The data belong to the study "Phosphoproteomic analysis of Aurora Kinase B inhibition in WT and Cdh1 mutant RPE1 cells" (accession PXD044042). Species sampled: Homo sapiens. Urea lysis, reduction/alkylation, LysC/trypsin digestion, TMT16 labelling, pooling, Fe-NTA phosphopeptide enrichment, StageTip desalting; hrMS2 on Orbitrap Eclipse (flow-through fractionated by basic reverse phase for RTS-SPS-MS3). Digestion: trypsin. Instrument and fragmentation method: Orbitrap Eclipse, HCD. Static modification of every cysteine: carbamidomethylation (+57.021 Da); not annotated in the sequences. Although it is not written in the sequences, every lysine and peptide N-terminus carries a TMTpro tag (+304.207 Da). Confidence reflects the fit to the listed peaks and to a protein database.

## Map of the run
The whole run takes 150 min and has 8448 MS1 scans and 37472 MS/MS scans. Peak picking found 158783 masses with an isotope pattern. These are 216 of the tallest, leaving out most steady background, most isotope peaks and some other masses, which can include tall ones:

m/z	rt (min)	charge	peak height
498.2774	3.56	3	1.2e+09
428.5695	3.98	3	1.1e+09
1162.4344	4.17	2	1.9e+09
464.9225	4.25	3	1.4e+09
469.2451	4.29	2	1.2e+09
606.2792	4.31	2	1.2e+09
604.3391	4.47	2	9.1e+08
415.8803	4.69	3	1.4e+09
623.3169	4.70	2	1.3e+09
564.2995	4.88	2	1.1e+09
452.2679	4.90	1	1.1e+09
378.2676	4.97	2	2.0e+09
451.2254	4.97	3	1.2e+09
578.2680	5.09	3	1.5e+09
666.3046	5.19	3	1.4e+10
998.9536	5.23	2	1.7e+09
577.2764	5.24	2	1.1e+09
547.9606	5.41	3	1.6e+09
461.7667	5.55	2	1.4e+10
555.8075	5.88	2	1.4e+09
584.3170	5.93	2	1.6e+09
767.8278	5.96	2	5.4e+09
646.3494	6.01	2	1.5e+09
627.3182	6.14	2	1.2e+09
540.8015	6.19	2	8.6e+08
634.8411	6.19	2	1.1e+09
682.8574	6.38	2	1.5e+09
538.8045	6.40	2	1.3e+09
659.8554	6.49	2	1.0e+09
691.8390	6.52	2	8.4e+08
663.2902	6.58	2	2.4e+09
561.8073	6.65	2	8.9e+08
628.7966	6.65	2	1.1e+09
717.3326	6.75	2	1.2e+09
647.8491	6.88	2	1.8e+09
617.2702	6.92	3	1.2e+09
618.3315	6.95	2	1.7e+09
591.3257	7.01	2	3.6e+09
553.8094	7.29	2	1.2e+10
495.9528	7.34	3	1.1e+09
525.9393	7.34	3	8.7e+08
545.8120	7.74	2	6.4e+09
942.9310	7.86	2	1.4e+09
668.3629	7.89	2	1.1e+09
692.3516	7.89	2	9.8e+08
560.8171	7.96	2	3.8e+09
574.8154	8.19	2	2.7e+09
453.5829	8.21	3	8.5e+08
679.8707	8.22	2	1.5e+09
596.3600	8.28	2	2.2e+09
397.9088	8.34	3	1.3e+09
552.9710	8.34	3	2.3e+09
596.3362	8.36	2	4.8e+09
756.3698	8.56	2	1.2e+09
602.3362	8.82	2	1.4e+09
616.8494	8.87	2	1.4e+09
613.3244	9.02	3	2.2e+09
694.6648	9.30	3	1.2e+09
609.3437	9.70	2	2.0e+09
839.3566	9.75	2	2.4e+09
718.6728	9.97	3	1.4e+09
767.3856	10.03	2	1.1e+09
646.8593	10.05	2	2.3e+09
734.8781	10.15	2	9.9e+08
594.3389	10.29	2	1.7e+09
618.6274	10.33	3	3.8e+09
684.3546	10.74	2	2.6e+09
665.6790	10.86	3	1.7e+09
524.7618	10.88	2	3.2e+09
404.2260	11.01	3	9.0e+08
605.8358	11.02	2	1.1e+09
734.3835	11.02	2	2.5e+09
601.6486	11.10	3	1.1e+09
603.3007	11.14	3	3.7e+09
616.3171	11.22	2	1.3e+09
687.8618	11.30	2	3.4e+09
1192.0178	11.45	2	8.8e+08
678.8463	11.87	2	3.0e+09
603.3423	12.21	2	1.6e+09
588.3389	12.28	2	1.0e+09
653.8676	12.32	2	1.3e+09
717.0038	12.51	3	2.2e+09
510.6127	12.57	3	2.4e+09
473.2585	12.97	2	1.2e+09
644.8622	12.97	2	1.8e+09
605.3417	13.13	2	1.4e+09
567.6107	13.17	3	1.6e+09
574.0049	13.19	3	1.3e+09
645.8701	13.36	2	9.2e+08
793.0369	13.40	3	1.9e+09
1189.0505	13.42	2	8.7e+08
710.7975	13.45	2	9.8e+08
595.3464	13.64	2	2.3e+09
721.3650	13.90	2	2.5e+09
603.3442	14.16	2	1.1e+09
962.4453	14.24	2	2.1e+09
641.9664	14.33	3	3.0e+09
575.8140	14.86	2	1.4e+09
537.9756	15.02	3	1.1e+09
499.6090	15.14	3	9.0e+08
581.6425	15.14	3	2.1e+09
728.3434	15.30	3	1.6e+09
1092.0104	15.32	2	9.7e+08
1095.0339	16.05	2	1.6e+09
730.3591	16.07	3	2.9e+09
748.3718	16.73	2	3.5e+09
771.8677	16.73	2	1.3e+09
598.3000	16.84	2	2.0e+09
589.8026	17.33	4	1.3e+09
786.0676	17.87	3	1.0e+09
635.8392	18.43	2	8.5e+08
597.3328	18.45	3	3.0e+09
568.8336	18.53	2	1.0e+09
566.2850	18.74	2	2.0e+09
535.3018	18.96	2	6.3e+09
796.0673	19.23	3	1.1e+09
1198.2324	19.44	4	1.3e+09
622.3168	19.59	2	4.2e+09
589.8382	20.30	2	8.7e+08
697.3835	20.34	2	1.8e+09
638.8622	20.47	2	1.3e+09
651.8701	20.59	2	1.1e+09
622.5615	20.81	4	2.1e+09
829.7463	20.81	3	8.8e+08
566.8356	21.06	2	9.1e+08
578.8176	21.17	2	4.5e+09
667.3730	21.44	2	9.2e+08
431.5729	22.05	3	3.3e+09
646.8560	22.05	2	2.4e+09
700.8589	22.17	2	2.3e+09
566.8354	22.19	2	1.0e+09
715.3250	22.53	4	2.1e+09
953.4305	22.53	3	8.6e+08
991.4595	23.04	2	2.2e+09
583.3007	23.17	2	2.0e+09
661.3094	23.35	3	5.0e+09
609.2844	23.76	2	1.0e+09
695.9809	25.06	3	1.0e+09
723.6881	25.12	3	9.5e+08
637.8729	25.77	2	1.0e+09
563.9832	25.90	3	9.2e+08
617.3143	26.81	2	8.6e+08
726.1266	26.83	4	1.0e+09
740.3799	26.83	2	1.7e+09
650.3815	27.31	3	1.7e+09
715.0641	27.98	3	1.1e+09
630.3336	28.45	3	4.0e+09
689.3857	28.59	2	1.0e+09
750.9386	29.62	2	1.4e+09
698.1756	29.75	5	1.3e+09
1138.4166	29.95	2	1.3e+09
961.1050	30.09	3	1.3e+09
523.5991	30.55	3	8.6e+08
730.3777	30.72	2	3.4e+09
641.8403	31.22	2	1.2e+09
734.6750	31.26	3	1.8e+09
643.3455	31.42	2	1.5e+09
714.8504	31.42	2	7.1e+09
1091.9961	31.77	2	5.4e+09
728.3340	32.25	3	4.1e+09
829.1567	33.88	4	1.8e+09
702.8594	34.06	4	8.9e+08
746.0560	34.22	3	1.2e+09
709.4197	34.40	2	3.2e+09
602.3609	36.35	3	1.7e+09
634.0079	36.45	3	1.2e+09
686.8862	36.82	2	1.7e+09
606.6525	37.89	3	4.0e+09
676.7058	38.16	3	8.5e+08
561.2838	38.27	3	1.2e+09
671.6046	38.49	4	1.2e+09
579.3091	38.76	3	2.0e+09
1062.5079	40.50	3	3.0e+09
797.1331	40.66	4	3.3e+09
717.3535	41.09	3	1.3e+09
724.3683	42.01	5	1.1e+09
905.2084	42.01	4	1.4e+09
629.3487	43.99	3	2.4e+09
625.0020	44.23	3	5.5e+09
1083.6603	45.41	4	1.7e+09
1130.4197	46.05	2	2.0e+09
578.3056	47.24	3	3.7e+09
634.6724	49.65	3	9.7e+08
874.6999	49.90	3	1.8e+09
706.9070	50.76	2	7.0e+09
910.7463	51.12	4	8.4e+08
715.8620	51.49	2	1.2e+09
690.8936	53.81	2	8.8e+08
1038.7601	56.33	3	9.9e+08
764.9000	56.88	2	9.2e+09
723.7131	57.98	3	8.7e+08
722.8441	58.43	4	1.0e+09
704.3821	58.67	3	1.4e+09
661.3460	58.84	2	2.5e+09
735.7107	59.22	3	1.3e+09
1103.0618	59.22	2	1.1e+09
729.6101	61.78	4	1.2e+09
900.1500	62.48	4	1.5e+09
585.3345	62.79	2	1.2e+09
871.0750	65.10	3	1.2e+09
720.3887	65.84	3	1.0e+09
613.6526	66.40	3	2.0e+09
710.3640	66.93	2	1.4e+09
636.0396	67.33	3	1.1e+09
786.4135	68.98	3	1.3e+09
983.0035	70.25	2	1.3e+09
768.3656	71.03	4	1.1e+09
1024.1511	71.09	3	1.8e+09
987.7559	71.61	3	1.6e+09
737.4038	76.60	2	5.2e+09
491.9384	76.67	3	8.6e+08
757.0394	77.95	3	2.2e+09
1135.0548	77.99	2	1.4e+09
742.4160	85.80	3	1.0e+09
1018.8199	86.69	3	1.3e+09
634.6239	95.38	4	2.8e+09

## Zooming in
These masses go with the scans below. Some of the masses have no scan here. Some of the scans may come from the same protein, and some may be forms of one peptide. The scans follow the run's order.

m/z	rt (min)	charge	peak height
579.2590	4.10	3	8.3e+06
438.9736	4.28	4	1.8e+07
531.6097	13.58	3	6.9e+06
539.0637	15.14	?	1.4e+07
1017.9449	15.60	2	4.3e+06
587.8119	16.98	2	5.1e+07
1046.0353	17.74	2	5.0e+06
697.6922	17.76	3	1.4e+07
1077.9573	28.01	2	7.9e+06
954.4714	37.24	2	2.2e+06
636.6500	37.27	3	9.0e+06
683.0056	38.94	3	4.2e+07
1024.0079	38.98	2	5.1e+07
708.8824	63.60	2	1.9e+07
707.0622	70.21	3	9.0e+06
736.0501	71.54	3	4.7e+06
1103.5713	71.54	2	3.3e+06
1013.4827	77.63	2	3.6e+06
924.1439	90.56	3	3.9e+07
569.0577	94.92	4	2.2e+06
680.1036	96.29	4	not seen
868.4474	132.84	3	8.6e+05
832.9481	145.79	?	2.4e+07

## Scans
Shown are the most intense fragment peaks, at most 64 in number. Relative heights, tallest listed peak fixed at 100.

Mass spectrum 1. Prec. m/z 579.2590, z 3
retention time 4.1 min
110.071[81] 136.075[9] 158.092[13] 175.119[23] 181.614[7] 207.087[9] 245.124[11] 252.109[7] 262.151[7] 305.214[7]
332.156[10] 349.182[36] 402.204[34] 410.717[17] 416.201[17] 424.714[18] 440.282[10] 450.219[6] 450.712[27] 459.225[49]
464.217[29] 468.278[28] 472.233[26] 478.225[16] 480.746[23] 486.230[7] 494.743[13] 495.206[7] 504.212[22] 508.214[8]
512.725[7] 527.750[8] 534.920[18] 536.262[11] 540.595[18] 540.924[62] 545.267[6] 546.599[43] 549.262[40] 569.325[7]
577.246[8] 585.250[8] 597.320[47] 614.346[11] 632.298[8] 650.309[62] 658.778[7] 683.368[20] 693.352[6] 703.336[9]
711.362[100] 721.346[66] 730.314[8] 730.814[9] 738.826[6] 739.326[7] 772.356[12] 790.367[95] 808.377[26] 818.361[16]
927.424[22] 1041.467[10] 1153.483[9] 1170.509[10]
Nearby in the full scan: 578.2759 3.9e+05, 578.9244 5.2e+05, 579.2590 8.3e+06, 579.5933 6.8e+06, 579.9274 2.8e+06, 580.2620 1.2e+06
Best match: YENHS(ph)ATAESSR, 99%
Fragment matches: 110.07 H immonium, 136.08 Y immonium, 158.09 y1-NH3, 175.12 y1, 245.12 y2-NH3, 252.11 int. NH, 262.15 y2, 305.21 whole tag, 332.16 y3-NH3, 349.18 y3, 416.20 b4-NH3^2, 424.71 b4^2, 440.28 a1, 459.23 b5-H3PO4^2, 464.22 y9-H3PO4^2, 468.28 b1, 478.23 y4, 494.74 b6-H3PO4^2, 508.21 b5^2, 545.27 b7-H3PO4^2, 546.60 precursor-H3PO4^3, 549.26 y5, 569.33 a2, 585.25 b7-H2O^2, 597.32 b2, 632.30 y6-H2O, 650.31 y6, 683.37 a3, 693.35 b3-H2O, 703.34 y7-H2O, 711.36 b3, 721.35 y7, 790.37 y8-H3PO4, 927.42 y9-H3PO4, 1041.47 y10-H3PO4, 1170.51 y11-H3PO4

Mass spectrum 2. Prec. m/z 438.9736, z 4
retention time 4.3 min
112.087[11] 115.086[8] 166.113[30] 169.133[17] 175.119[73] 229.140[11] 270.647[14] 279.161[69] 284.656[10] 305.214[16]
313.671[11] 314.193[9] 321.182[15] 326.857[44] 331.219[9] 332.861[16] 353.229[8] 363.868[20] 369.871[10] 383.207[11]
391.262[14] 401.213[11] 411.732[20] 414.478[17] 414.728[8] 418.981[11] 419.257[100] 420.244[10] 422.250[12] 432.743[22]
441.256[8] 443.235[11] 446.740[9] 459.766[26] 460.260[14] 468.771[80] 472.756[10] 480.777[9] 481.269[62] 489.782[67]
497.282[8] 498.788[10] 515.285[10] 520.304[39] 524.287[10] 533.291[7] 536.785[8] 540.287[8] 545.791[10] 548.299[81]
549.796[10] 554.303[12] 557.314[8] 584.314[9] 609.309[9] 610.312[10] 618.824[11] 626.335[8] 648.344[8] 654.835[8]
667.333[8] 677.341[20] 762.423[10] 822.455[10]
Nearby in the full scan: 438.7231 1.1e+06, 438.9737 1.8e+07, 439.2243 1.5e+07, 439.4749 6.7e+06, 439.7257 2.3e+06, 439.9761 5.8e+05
Best match: NEEPVRS(ph)PERR, 99%
Fragment matches: 112.09 R-NH3 immonium, 166.11 y2^2, 175.12 y1, 270.65 y4-NH3^2, 279.16 y4^2, 305.21 whole tag, 313.67 y5-H3PO4^2, 314.19 y2-NH3, 331.22 y2, 353.23 int. PVR, 391.26 a1, 414.48 precursor-H3PO4^4, 414.73 precursor-H3PO4^4 M+1, 419.26 b1, 441.26 y7-H3PO4^2, 443.24 y3-NH3, 460.26 y3, 489.78 y8-H3PO4^2, 515.29 b6^2, 520.30 a2, 540.29 y4-NH3, 548.30 b2, 549.80 b7-H3PO4^2, 554.30 y9-H3PO4^2, 557.31 y4, 618.82 y10-H3PO4^2, 626.34 y5-H3PO4, 677.34 b3

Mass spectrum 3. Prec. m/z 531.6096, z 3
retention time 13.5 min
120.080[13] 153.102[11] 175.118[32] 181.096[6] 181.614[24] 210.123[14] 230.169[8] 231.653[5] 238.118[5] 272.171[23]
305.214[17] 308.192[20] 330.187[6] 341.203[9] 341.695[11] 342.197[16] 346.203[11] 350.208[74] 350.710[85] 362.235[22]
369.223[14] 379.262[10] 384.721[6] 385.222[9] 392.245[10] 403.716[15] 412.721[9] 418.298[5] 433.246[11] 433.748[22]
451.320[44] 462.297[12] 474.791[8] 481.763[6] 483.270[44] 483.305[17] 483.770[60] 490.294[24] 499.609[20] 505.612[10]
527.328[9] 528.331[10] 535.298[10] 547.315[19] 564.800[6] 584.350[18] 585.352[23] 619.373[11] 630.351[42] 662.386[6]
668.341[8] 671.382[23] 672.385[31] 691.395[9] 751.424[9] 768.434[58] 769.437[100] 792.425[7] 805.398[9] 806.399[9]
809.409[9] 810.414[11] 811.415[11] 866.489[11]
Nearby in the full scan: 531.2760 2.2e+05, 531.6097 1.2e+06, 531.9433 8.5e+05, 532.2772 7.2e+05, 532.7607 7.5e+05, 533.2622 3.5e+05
Best match: GQGT(ph)PPSGPGVVR, 99%
Fragment matches: 175.12 y1, 305.21 whole tag, 362.24 b1, 384.72 y8^2, 433.25 y9^2, 462.30 a2, 490.29 b2, 527.33 y5, 547.32 b3, 584.35 y6, 630.35 b4-H3PO4, 671.38 y7, 768.43 y8

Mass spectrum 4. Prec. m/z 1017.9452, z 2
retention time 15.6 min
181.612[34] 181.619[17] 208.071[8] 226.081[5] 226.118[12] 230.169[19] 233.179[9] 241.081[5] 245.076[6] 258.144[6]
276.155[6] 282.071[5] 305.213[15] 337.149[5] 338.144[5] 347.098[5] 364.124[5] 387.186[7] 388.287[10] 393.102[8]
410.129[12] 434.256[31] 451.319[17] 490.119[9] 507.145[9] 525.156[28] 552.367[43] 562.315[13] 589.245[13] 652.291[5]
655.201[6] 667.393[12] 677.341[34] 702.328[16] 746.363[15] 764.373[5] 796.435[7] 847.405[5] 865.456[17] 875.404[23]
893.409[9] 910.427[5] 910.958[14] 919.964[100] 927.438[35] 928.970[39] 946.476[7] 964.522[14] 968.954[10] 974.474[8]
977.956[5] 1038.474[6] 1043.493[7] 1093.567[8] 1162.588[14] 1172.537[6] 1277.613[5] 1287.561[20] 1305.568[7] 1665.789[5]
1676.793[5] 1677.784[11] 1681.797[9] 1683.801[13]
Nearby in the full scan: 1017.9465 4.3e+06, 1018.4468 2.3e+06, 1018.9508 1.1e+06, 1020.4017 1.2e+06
Best match: EQDS(ph)EVS(ph)EDTK, 99%
Fragment matches: 305.21 whole tag, 434.26 b1, 451.32 y1, 525.16 int. EVS(ph)E, 552.37 y2, 562.32 b2, 667.39 y3, 677.34 b3, 746.36 b4-H3PO4, 796.44 y4, 865.46 y5-H3PO4, 875.40 b5-H3PO4, 964.52 y6-H3PO4, 968.95 precursor-H3PO4^2, 974.47 b6-H3PO4, 1093.57 y7-H3PO4

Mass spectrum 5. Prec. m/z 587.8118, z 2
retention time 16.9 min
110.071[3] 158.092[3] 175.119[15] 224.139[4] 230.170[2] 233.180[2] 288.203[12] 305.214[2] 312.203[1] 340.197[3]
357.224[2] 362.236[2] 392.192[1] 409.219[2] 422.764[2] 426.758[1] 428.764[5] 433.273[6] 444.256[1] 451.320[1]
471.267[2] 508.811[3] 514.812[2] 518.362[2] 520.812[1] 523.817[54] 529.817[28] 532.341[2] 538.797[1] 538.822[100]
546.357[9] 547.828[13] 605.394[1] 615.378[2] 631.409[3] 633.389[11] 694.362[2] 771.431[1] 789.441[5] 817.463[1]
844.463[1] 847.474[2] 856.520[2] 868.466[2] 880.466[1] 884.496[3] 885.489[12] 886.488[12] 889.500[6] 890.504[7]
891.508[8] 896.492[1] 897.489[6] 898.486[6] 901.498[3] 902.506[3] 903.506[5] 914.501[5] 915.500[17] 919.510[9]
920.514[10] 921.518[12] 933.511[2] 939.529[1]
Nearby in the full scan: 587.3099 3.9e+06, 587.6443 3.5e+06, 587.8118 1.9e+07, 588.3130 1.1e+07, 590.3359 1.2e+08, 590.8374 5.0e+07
Best match: GALSSS(ph)LR, 90% / GALSS(ph)SLR, 5%
The fragments leave the site open.
Fragment matches (first sequence): 158.09 y1-NH3, 175.12 y1, 288.20 y2, 305.21 whole tag, 357.22 y3-H3PO4, 362.24 b1, 433.27 b2, 444.26 y4-H3PO4, 518.36 a3, 538.82 precursor-H3PO4^2, 546.36 b3, 605.39 a4, 615.38 b4-H2O, 633.39 b4, 789.44 b6-H3PO4

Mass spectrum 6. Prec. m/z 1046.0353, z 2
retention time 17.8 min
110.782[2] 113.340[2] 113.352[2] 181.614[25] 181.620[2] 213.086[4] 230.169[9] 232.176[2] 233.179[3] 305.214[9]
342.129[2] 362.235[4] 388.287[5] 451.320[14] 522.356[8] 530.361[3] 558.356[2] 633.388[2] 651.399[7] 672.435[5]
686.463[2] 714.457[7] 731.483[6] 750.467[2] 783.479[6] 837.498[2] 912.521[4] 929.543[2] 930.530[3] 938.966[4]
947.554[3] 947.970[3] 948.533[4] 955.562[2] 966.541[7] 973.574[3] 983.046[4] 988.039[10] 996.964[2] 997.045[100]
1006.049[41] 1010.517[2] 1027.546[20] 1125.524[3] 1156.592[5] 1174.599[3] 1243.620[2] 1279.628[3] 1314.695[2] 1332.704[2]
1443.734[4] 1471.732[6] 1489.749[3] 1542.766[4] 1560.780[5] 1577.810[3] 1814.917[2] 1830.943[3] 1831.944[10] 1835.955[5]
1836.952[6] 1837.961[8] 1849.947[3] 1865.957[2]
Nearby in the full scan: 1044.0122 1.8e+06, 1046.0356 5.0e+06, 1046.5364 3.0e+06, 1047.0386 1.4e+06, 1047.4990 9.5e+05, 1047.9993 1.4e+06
Best match: GPVRS(ph)EDESVEAK, 99%
Fragment matches: 305.21 whole tag, 362.24 b1, 451.32 y1, 522.36 y2, 530.36 a3, 558.36 b3, 633.39 y3-H2O, 651.40 y3, 686.46 a4, 714.46 b4, 750.47 y4, 783.48 b5-H3PO4, 837.50 y5, 912.52 b6-H3PO4, 948.53 y6-H2O, 966.54 y6, 997.05 precursor-H3PO4^2, 1027.55 b7-H3PO4, 1125.52 b7, 1156.59 b8-H3PO4, 1243.62 b9-H3PO4, 1279.63 y9-H3PO4, 1471.73 b11-H3PO4, 1542.77 b12-H3PO4

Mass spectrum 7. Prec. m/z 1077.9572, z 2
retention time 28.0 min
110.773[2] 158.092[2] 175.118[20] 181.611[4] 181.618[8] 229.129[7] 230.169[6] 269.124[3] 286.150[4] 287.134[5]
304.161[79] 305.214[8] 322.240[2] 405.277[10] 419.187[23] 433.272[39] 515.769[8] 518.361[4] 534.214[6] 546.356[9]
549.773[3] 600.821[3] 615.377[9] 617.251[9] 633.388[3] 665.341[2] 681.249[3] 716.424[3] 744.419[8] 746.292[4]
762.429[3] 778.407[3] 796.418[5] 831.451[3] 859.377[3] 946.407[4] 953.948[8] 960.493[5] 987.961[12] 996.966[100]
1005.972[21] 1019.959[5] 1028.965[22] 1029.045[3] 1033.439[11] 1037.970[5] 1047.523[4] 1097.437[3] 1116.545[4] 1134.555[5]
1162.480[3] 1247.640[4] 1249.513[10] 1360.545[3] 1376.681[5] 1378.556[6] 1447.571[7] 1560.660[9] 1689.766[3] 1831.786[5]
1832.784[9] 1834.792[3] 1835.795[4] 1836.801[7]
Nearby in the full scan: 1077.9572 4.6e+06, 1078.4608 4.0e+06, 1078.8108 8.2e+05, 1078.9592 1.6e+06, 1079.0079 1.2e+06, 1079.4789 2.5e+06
Best match: QLSES(ph)ESSLEM(ox)DDER, 95%
Fragment matches: 158.09 y1-NH3, 175.12 y1, 286.15 y2-H2O, 287.13 y2-NH3, 304.16 y2, 305.21 whole tag, 405.28 a1, 419.19 y3, 433.27 b1, 518.36 a2, 534.21 y4, 546.36 b2, 615.38 b3-H2O, 617.25 y5-CH4SO, 633.39 b3, 681.25 y5, 744.42 b4-H2O, 746.29 y6-CH4SO, 762.43 b4, 831.45 b5-H3PO4, 859.38 y7-CH4SO, 946.41 y8-CH4SO, 960.49 b6-H3PO4, 1028.97 precursor-H3PO4^2, 1033.44 y9-CH4SO, 1047.52 b7-H3PO4, 1097.44 y9, 1134.56 b8-H3PO4, 1162.48 y10-CH4SO, 1247.64 b9-H3PO4, 1376.68 b10-H3PO4

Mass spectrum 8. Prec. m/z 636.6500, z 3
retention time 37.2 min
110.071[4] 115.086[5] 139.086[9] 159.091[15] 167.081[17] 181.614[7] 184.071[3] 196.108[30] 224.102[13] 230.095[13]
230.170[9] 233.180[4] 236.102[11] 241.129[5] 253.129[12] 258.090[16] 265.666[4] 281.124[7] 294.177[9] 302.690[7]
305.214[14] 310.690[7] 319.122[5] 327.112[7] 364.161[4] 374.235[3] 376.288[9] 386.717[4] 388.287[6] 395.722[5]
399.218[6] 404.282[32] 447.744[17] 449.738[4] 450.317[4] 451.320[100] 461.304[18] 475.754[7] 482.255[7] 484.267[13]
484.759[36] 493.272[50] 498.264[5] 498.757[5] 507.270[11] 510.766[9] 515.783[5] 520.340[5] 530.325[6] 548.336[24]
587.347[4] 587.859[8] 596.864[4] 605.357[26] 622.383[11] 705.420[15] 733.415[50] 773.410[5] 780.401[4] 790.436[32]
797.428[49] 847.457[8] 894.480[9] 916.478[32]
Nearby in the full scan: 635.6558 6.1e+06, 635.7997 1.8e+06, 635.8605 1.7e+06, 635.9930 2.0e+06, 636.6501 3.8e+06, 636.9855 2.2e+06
Best match: VGSGQGGS(ph)PCWK, 99%
Fragment matches: 159.09 W immonium, 230.10 int. PC-CO, 258.09 int. PC, 305.21 whole tag, 310.69 y2-NH3^2, 376.29 a1, 399.22 y3^2, 404.28 b1, 447.74 y4^2, 451.32 y1, 461.30 b2, 482.26 y5-H3PO4^2, 510.77 y6-H3PO4^2, 520.34 a3, 530.33 b3-H2O, 548.34 b3, 587.35 b4-H2O, 605.36 b4, 705.42 a5, 733.42 b5, 773.41 b6-NH3, 780.40 y3-NH3, 790.44 b6, 797.43 y3, 847.46 b7, 894.48 y4, 916.48 b8-H3PO4

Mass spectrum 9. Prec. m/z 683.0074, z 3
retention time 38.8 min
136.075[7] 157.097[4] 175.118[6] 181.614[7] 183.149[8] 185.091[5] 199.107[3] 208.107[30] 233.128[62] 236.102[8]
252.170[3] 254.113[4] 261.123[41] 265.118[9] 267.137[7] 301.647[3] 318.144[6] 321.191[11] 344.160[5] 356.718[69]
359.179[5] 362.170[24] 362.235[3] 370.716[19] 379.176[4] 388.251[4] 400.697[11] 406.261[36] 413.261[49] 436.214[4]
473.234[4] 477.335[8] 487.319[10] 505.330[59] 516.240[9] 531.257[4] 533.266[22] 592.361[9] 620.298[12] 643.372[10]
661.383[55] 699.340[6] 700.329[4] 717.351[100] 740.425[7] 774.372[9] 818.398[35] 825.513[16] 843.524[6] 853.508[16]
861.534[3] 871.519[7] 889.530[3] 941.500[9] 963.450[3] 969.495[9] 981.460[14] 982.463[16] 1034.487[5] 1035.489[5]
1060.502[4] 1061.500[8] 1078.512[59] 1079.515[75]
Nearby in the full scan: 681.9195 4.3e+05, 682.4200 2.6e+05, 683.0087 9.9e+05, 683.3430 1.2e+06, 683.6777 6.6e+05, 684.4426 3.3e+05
Best match: TVSS(ph)PIPYTPSPSSSR, 99%
Fragment matches: 136.08 Y immonium, 157.10 int. PS-CO, 175.12 y1, 185.09 int. PS, 199.11 int. TP, 233.13 int. PY-CO, 261.12 int. PY, 265.12 int. YT, 267.14 y5^2, 301.65 y6-H2O^2, 344.16 int. PYT-H2O, 359.18 y7^2, 362.17 int. PYT, 400.70 y8-H2O^2, 406.26 b1, 436.21 y4, 477.34 a2, 487.32 b2-H2O, 505.33 b2, 516.24 y5-NH3, 533.27 y5, 592.36 b3, 620.30 y6, 661.38 b4-H3PO4, 699.34 y7-H2O, 700.33 y7-NH3, 717.35 y7, 818.40 y8, 871.52 b6-H3PO4, 941.50 a6, 963.45 y9-H2O, 969.50 b6, 981.46 y9, 982.46 y9 M+1, 1060.50 y10-H2O, 1078.51 y10, 1079.52 y10 M+1

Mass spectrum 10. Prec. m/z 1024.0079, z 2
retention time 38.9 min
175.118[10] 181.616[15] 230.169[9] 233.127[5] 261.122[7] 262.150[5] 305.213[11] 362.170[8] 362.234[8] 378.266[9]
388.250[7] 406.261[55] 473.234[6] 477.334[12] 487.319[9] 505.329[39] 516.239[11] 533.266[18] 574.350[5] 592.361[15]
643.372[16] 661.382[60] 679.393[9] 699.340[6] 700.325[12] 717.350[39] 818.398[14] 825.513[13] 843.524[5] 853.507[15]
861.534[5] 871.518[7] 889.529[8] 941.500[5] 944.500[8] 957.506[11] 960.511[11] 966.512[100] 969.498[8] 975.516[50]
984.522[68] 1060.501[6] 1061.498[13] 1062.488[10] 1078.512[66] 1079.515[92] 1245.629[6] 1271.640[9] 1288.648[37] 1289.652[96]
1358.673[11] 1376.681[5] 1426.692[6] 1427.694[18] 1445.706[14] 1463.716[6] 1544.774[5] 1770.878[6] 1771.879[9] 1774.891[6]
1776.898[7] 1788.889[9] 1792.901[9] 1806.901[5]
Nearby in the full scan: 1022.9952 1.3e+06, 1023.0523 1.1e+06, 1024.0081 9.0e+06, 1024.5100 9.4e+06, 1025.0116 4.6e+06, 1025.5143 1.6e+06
The same neutral mass as scan 9, at another charge and at about the same time. Recurring here: scan 9's b2, b3, b6, y1, y5, y7, y8 and y10.
Best match: TVSS(ph)PIPYTPSPSSSR, 99%
Fragment matches: 175.12 y1, 233.13 int. PY-CO, 261.12 int. PY, 262.15 y2, 305.21 whole tag, 362.17 int. PYT, 378.27 a1, 406.26 b1, 477.33 a2, 487.32 b2-H2O, 505.33 b2, 516.24 y5-NH3, 533.27 y5, 574.35 b3-H2O, 592.36 b3, 661.38 b4-H3PO4, 699.34 y7-H2O, 700.33 y7-NH3, 717.35 y7, 818.40 y8, 871.52 b6-H3PO4, 941.50 a6, 969.50 b6, 1060.50 y10-H2O, 1078.51 y10, 1288.65 y12

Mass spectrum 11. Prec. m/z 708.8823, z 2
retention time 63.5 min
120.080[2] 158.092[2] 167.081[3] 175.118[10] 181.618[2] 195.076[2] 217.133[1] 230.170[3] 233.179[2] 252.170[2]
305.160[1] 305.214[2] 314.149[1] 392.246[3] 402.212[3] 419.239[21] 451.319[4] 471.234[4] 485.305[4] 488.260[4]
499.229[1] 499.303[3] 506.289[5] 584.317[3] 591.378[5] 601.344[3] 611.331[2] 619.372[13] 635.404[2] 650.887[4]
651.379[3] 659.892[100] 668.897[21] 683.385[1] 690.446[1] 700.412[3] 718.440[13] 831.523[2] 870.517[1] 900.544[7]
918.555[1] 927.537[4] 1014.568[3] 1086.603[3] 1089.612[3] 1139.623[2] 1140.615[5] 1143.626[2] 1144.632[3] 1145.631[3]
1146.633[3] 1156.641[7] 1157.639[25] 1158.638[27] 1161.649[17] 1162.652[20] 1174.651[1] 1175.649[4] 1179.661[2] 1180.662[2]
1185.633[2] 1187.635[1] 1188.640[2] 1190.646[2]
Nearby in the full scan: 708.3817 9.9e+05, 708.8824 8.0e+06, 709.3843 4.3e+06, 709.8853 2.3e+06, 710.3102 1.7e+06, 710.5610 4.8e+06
Best match: SGGIVIS(ph)PFR, 99%
Fragment matches: 120.08 F immonium, 158.09 y1-NH3, 175.12 y1, 305.16 y2-NH3, 305.21 whole tag, 392.25 b1, 402.21 y3-NH3, 419.24 y3, 488.26 y4-H3PO4, 506.29 b3, 591.38 a4, 601.34 y5-H3PO4, 619.37 b4, 659.89 precursor-H3PO4^2, 690.45 a5, 700.41 y6-H3PO4, 718.44 b5, 831.52 b6, 870.52 y8-H3PO4, 900.54 b7-H3PO4, 927.54 y9-H3PO4

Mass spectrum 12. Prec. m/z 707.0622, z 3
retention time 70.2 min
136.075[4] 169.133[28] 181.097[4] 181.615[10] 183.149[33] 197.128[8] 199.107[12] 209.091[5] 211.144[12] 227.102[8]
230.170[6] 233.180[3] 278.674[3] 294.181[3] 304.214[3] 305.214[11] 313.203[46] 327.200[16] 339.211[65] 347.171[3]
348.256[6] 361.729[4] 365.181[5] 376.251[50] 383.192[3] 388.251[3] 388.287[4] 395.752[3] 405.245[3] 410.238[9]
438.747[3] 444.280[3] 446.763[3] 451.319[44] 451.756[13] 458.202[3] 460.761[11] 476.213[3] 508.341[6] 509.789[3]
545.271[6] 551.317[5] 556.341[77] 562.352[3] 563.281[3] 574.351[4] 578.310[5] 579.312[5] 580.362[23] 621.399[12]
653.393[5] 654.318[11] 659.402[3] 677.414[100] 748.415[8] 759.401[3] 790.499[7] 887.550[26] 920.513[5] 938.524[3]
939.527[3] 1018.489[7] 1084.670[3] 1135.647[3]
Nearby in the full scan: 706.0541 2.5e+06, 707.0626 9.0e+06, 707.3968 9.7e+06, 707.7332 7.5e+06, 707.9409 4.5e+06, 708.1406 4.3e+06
Best match: APT(ph)PPSTPVPLPEK, 98%
Fragment matches: 169.13 int. PV-CO, 181.10 int. TP-H2O, 183.15 int. PL-CO, 197.13 int. PV, 199.11 int. TP, 209.09 int. PE-H2O, 211.14 int. PL, 227.10 int. PE, 294.18 int. PVP, 305.21 whole tag, 339.21 y3^2, 348.26 a1, 376.25 b1, 383.19 int. PPST, 395.75 y4^2, 444.28 y5^2, 451.32 y1, 556.34 b3-H3PO4, 562.35 y2-H2O, 579.31 int. PPSTPV, 580.36 y2, 653.39 b4-H3PO4, 654.32 b3, 659.40 y3-H2O, 677.41 y3, 790.50 y4, 887.55 y5, 938.52 b7-H3PO4, 939.53 b7-H3PO4 M+1, 1018.49 b7-H2O

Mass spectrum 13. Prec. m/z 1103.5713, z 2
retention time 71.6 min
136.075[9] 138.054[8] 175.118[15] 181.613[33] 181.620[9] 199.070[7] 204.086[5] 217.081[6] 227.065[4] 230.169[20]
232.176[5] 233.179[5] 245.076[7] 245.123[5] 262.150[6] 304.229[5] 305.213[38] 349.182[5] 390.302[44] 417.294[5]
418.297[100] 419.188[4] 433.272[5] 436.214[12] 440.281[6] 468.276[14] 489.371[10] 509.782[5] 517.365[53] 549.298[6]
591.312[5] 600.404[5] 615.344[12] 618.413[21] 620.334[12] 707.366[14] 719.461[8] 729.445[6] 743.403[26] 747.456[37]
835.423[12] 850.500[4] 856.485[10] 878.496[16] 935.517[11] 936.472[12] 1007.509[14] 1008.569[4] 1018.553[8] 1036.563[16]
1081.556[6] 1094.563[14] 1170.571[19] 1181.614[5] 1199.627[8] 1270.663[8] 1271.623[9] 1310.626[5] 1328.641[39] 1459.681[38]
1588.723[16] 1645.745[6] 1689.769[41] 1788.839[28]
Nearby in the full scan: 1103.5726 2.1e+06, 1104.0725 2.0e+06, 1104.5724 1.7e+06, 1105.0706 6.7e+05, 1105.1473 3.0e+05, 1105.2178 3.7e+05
Best match: LVTEMGTYATQSALSSSR, 99%
Fragment matches: 136.08 Y immonium, 175.12 y1, 245.12 y2-NH3, 262.15 y2, 305.21 whole tag, 349.18 y3, 390.30 a1, 418.30 b1, 419.19 y4-NH3, 436.21 y4, 489.37 a2, 517.37 b2, 549.30 y5, 600.40 b3-H2O, 618.41 b3, 620.33 y6, 707.37 y7, 719.46 a4, 729.45 b4-H2O, 747.46 b4, 835.42 y8, 850.50 a5, 878.50 b5, 935.52 b6, 936.47 y9, 1007.51 y10, 1008.57 a7, 1018.55 b7-H2O, 1036.56 b7, 1094.56 precursor-H2O^2, 1170.57 y11, 1181.61 b8-H2O, 1199.63 b8, 1270.66 b9, 1271.62 y12, 1310.63 y13-H2O, 1328.64 y13, 1459.68 y14, 1588.72 y15, 1689.77 y16, 1788.84 y17

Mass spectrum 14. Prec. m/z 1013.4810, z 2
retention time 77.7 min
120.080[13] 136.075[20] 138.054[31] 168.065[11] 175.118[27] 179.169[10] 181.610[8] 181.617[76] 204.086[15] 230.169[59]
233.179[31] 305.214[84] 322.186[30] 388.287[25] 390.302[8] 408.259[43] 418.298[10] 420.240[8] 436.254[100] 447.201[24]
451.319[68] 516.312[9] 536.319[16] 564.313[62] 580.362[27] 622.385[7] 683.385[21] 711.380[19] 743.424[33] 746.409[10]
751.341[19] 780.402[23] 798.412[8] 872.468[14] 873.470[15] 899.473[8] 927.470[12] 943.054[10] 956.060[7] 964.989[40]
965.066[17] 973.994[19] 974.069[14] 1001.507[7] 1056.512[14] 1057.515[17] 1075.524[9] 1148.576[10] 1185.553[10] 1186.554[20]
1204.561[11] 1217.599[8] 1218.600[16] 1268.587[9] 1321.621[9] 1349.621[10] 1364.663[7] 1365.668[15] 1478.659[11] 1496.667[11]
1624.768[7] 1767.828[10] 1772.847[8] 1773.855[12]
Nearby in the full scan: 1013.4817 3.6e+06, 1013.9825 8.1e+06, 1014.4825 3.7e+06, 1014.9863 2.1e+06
Best match: MQFS(ph)FEEYEK, 99%
Fragment matches: 120.08 F immonium, 136.08 Y immonium, 305.21 whole tag, 408.26 a1, 436.25 b1, 451.32 y1, 536.32 a2, 564.31 b2, 580.36 y2, 683.39 a3, 711.38 b3, 743.42 y3, 780.40 b4-H3PO4, 872.47 y4, 873.47 y4 M+1, 927.47 b5-H3PO4, 1001.51 y5, 1056.51 b6-H3PO4, 1057.52 b6-H3PO4 M+1, 1148.58 y6, 1185.55 b7-H3PO4, 1217.60 y7-H3PO4, 1364.66 y8-H3PO4

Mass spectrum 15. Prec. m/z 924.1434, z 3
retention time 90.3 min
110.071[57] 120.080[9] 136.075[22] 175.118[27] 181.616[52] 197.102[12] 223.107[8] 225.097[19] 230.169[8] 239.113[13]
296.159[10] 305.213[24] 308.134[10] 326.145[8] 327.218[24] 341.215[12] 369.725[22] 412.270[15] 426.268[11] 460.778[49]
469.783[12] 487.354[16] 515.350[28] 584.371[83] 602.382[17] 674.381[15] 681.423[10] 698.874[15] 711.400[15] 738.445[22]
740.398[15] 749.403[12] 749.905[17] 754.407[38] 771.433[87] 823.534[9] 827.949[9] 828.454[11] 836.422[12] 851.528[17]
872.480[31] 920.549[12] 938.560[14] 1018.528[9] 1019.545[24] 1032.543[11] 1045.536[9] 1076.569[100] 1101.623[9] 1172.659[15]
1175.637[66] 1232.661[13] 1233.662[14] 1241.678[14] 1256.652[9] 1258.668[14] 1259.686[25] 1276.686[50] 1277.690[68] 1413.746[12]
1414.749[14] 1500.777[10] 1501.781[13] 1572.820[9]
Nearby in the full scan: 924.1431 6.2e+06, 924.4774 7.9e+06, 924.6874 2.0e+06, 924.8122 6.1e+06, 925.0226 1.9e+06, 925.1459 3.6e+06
Best match: PIS(ph)PGLSYASHTVGFTPPTSLTR, 99%
Fragment matches: 110.07 H immonium, 120.08 F immonium, 136.08 Y immonium, 175.12 y1, 197.10 int. SH-CO, 225.10 int. SH, 239.11 int. HT, 296.16 int. TPP, 305.21 whole tag, 308.13 int. SHT-H2O, 326.15 int. SHT, 487.35 a2, 515.35 b2, 584.37 b3-H3PO4, 674.38 y6, 681.42 b4-H3PO4, 698.87 b11-H3PO4^2, 738.45 b5-H3PO4, 749.40 b12-H3PO4^2, 749.91 b12-H3PO4^2 M+1, 754.41 y7-NH3, 771.43 y7, 836.42 b5, 851.53 b6-H3PO4, 872.48 y8, 938.56 b7-H3PO4, 1018.53 b7-H2O, 1019.55 y9, 1076.57 y10, 1101.62 b8-H3PO4, 1172.66 b9-H3PO4, 1175.64 y11, 1258.67 y12-H2O, 1259.69 b10-H3PO4, 1276.69 y12, 1277.69 y12 M+1, 1413.75 y13, 1414.75 y13 M+1, 1500.78 y14, 1501.78 y14 M+1

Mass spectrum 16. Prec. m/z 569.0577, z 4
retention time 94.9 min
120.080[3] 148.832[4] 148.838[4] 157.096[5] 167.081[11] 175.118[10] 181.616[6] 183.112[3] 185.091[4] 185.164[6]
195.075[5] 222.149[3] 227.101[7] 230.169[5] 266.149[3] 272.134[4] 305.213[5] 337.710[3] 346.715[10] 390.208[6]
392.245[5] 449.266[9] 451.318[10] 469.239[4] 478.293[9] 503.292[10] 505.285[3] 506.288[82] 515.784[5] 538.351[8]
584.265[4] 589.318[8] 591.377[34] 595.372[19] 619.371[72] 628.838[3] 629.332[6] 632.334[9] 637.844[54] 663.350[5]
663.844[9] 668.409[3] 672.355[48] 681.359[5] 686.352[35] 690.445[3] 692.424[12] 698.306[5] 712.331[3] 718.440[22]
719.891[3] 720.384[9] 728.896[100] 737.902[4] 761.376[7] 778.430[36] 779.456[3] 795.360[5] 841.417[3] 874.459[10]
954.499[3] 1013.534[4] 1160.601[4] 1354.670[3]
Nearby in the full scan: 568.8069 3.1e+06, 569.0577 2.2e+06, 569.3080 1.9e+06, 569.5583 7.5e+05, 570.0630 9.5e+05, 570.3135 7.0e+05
Best match: SGGIVIS(ph)PFRLEELTNR at M+1, 99%
Fragment matches: 120.08 F immonium, 175.12 y1, 272.13 y2-NH3, 305.21 whole tag, 390.21 y3, 392.25 b1, 449.27 b2, 478.29 a3, 503.29 y4, 506.29 b3, 515.78 y8^2, 589.32 y9^2, 591.38 a4, 619.37 b4, 628.84 y10-H2O^2, 629.33 y10-NH3^2, 632.33 y5, 637.84 y10^2, 672.36 y11-H3PO4^2, 690.45 a5, 712.33 y11-H2O^2, 718.44 b5, 728.90 y12-H3PO4^2, 761.38 y6, 778.43 y13-H3PO4^2, 874.46 y7, 1013.53 y8-NH3, 1160.60 y9-NH3

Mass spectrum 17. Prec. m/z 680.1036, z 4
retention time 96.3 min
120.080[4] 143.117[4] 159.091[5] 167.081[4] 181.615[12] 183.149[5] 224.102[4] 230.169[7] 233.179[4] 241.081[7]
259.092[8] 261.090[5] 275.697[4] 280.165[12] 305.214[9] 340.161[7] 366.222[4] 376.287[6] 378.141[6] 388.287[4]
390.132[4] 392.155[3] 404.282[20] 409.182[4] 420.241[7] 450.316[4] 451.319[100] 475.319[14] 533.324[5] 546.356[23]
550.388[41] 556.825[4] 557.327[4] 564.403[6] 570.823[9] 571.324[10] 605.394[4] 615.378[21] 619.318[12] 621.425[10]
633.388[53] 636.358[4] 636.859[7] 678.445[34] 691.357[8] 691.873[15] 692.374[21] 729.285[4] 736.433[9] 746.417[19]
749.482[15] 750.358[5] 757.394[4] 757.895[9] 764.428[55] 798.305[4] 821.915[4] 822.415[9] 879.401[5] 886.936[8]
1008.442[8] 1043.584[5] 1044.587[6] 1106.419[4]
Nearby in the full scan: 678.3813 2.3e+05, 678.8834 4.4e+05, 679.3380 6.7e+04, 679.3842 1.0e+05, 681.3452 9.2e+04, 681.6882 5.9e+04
Best match: VAASMPLS(ph)PGGQMEEVAGAVK, 99%
Fragment matches: 241.08 int. EE-H2O, 259.09 int. EE, 261.09 int. ME, 275.70 y2^2, 305.21 whole tag, 340.16 int. PGGQ, 376.29 a1, 378.14 int. PLS(ph), 390.13 int. MEE, 404.28 b1, 451.32 y1, 475.32 b2, 546.36 b3, 550.39 y2, 605.39 a4, 615.38 b4-H2O, 621.43 y3, 633.39 b4, 678.45 y4, 736.43 a5, 746.42 b5-H2O, 749.48 y5, 764.43 b5, 1043.58 b8-H3PO4, 1044.59 b8-H3PO4 M+1

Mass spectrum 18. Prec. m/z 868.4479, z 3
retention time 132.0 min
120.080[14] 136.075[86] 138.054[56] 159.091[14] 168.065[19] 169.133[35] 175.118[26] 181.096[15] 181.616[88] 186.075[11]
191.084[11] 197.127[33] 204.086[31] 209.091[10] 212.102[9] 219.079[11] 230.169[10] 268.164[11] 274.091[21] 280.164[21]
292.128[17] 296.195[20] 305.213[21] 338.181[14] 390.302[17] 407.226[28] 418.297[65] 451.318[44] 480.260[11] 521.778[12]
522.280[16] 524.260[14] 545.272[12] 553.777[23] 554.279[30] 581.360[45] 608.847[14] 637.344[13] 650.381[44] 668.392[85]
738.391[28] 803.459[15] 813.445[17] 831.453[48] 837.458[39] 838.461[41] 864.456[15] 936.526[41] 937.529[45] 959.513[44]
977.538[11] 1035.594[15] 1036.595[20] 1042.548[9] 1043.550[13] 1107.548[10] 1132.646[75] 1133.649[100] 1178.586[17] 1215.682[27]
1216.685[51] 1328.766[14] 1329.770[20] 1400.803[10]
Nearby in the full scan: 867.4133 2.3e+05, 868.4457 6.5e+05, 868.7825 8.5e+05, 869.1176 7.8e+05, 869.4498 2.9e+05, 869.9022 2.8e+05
Best match: IYSYQM(ox)ALT(ph)PVVVTLWYR, 99%
Fragment matches: 136.08 Y immonium, 159.09 W immonium, 169.13 int. PV-CO, 175.12 y1, 191.08 int. M(ox)A-CO, 197.13 int. PV, 219.08 int. M(ox)A, 292.13 int. YQ, 296.20 int. PVV, 305.21 whole tag, 338.18 y2, 390.30 a1, 418.30 b1, 524.26 y3, 581.36 b2, 637.34 y4, 650.38 b3-H2O, 668.39 b3, 738.39 y5, 803.46 a4, 813.45 b4-H2O, 831.45 b4, 837.46 y6, 838.46 y6 M+1, 936.53 y7, 937.53 y7 M+1, 959.51 b5, 1035.59 y8, 1042.55 b6-CH4SO, 1132.65 y9, 1133.65 y9 M+1, 1215.68 y10-H3PO4, 1328.77 y11-H3PO4, 1329.77 y11-H3PO4 M+1

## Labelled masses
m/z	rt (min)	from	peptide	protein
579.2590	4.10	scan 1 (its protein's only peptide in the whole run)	YENHS(ph)ATAESSR	PTPRK (rests on one peptide)
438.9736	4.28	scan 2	NEEPVRS(ph)PERR	SMARCC1
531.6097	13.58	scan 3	GQGT(ph)PPSGPGVVR	KMT2B
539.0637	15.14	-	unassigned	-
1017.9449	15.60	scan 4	EQDS(ph)EVS(ph)EDTK	SMARCC1
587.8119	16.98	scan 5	GALSSS(ph)LR (site uncertain)	IQSEC2
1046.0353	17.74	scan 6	GPVRS(ph)EDESVEAK	KMT2B
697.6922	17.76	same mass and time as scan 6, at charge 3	GPVRS(ph)EDESVEAK	KMT2B
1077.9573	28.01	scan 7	QLSES(ph)ESSLEM(ox)DDER	CCDC6
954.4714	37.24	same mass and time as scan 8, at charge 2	VGSGQGGS(ph)PCWK	KMT2B
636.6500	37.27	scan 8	VGSGQGGS(ph)PCWK	KMT2B
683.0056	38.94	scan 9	TVSS(ph)PIPYTPSPSSSR	CCDC6
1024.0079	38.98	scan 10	TVSS(ph)PIPYTPSPSSSR	CCDC6
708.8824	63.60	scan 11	SGGIVIS(ph)PFR	CCDC6
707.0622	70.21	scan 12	APT(ph)PPSTPVPLPEK	KMT2B
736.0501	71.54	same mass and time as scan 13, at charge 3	LVTEMGTYATQSALSSSR	COPB1
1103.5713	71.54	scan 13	LVTEMGTYATQSALSSSR	COPB1
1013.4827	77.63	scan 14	MQFS(ph)FEEYEK	IQSEC2
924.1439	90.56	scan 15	PIS(ph)PGLSYASHTVGFTPPTSLTR	CCDC6
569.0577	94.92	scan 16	SGGIVIS(ph)PFRLEELTNR at M+1	CCDC6
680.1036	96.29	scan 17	VAASMPLS(ph)PGGQMEEVAGAVK	KMT2B
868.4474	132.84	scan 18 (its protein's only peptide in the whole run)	IYSYQM(ox)ALT(ph)PVVVTLWYR	CDK4 (rests on one peptide)
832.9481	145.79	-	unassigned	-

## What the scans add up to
- Scans 2 and 4: 2 peptides of SWI/SNF complex subunit SMARCC1 (SMARCC1, Q92922). These scans cover residues 304-314 and 819-829 of its 1105 residues.
- Scans 3, 6, 8, 12 and 17: 5 peptides of Histone-lysine N-methyltransferase 2B (KMT2B, Q9UMN6). These scans cover residues 344-355, 586-599, 814-834, 840-852 and 2080-2092 of its 2715 residues.
- Scans 5 and 14: 2 peptides of IQ motif and SEC7 domain-containing protein 2 (IQSEC2, Q5JU85). These scans cover residues 390-399 and 1138-1145 of its 1488 residues.
- Scans 7, 9, 10, 11, 15 and 16: 5 peptides of Coiled-coil domain-containing protein 6 (CCDC6, Q16204). These scans cover residues 46-62, 321-335 and 349-387 of its 474 residues.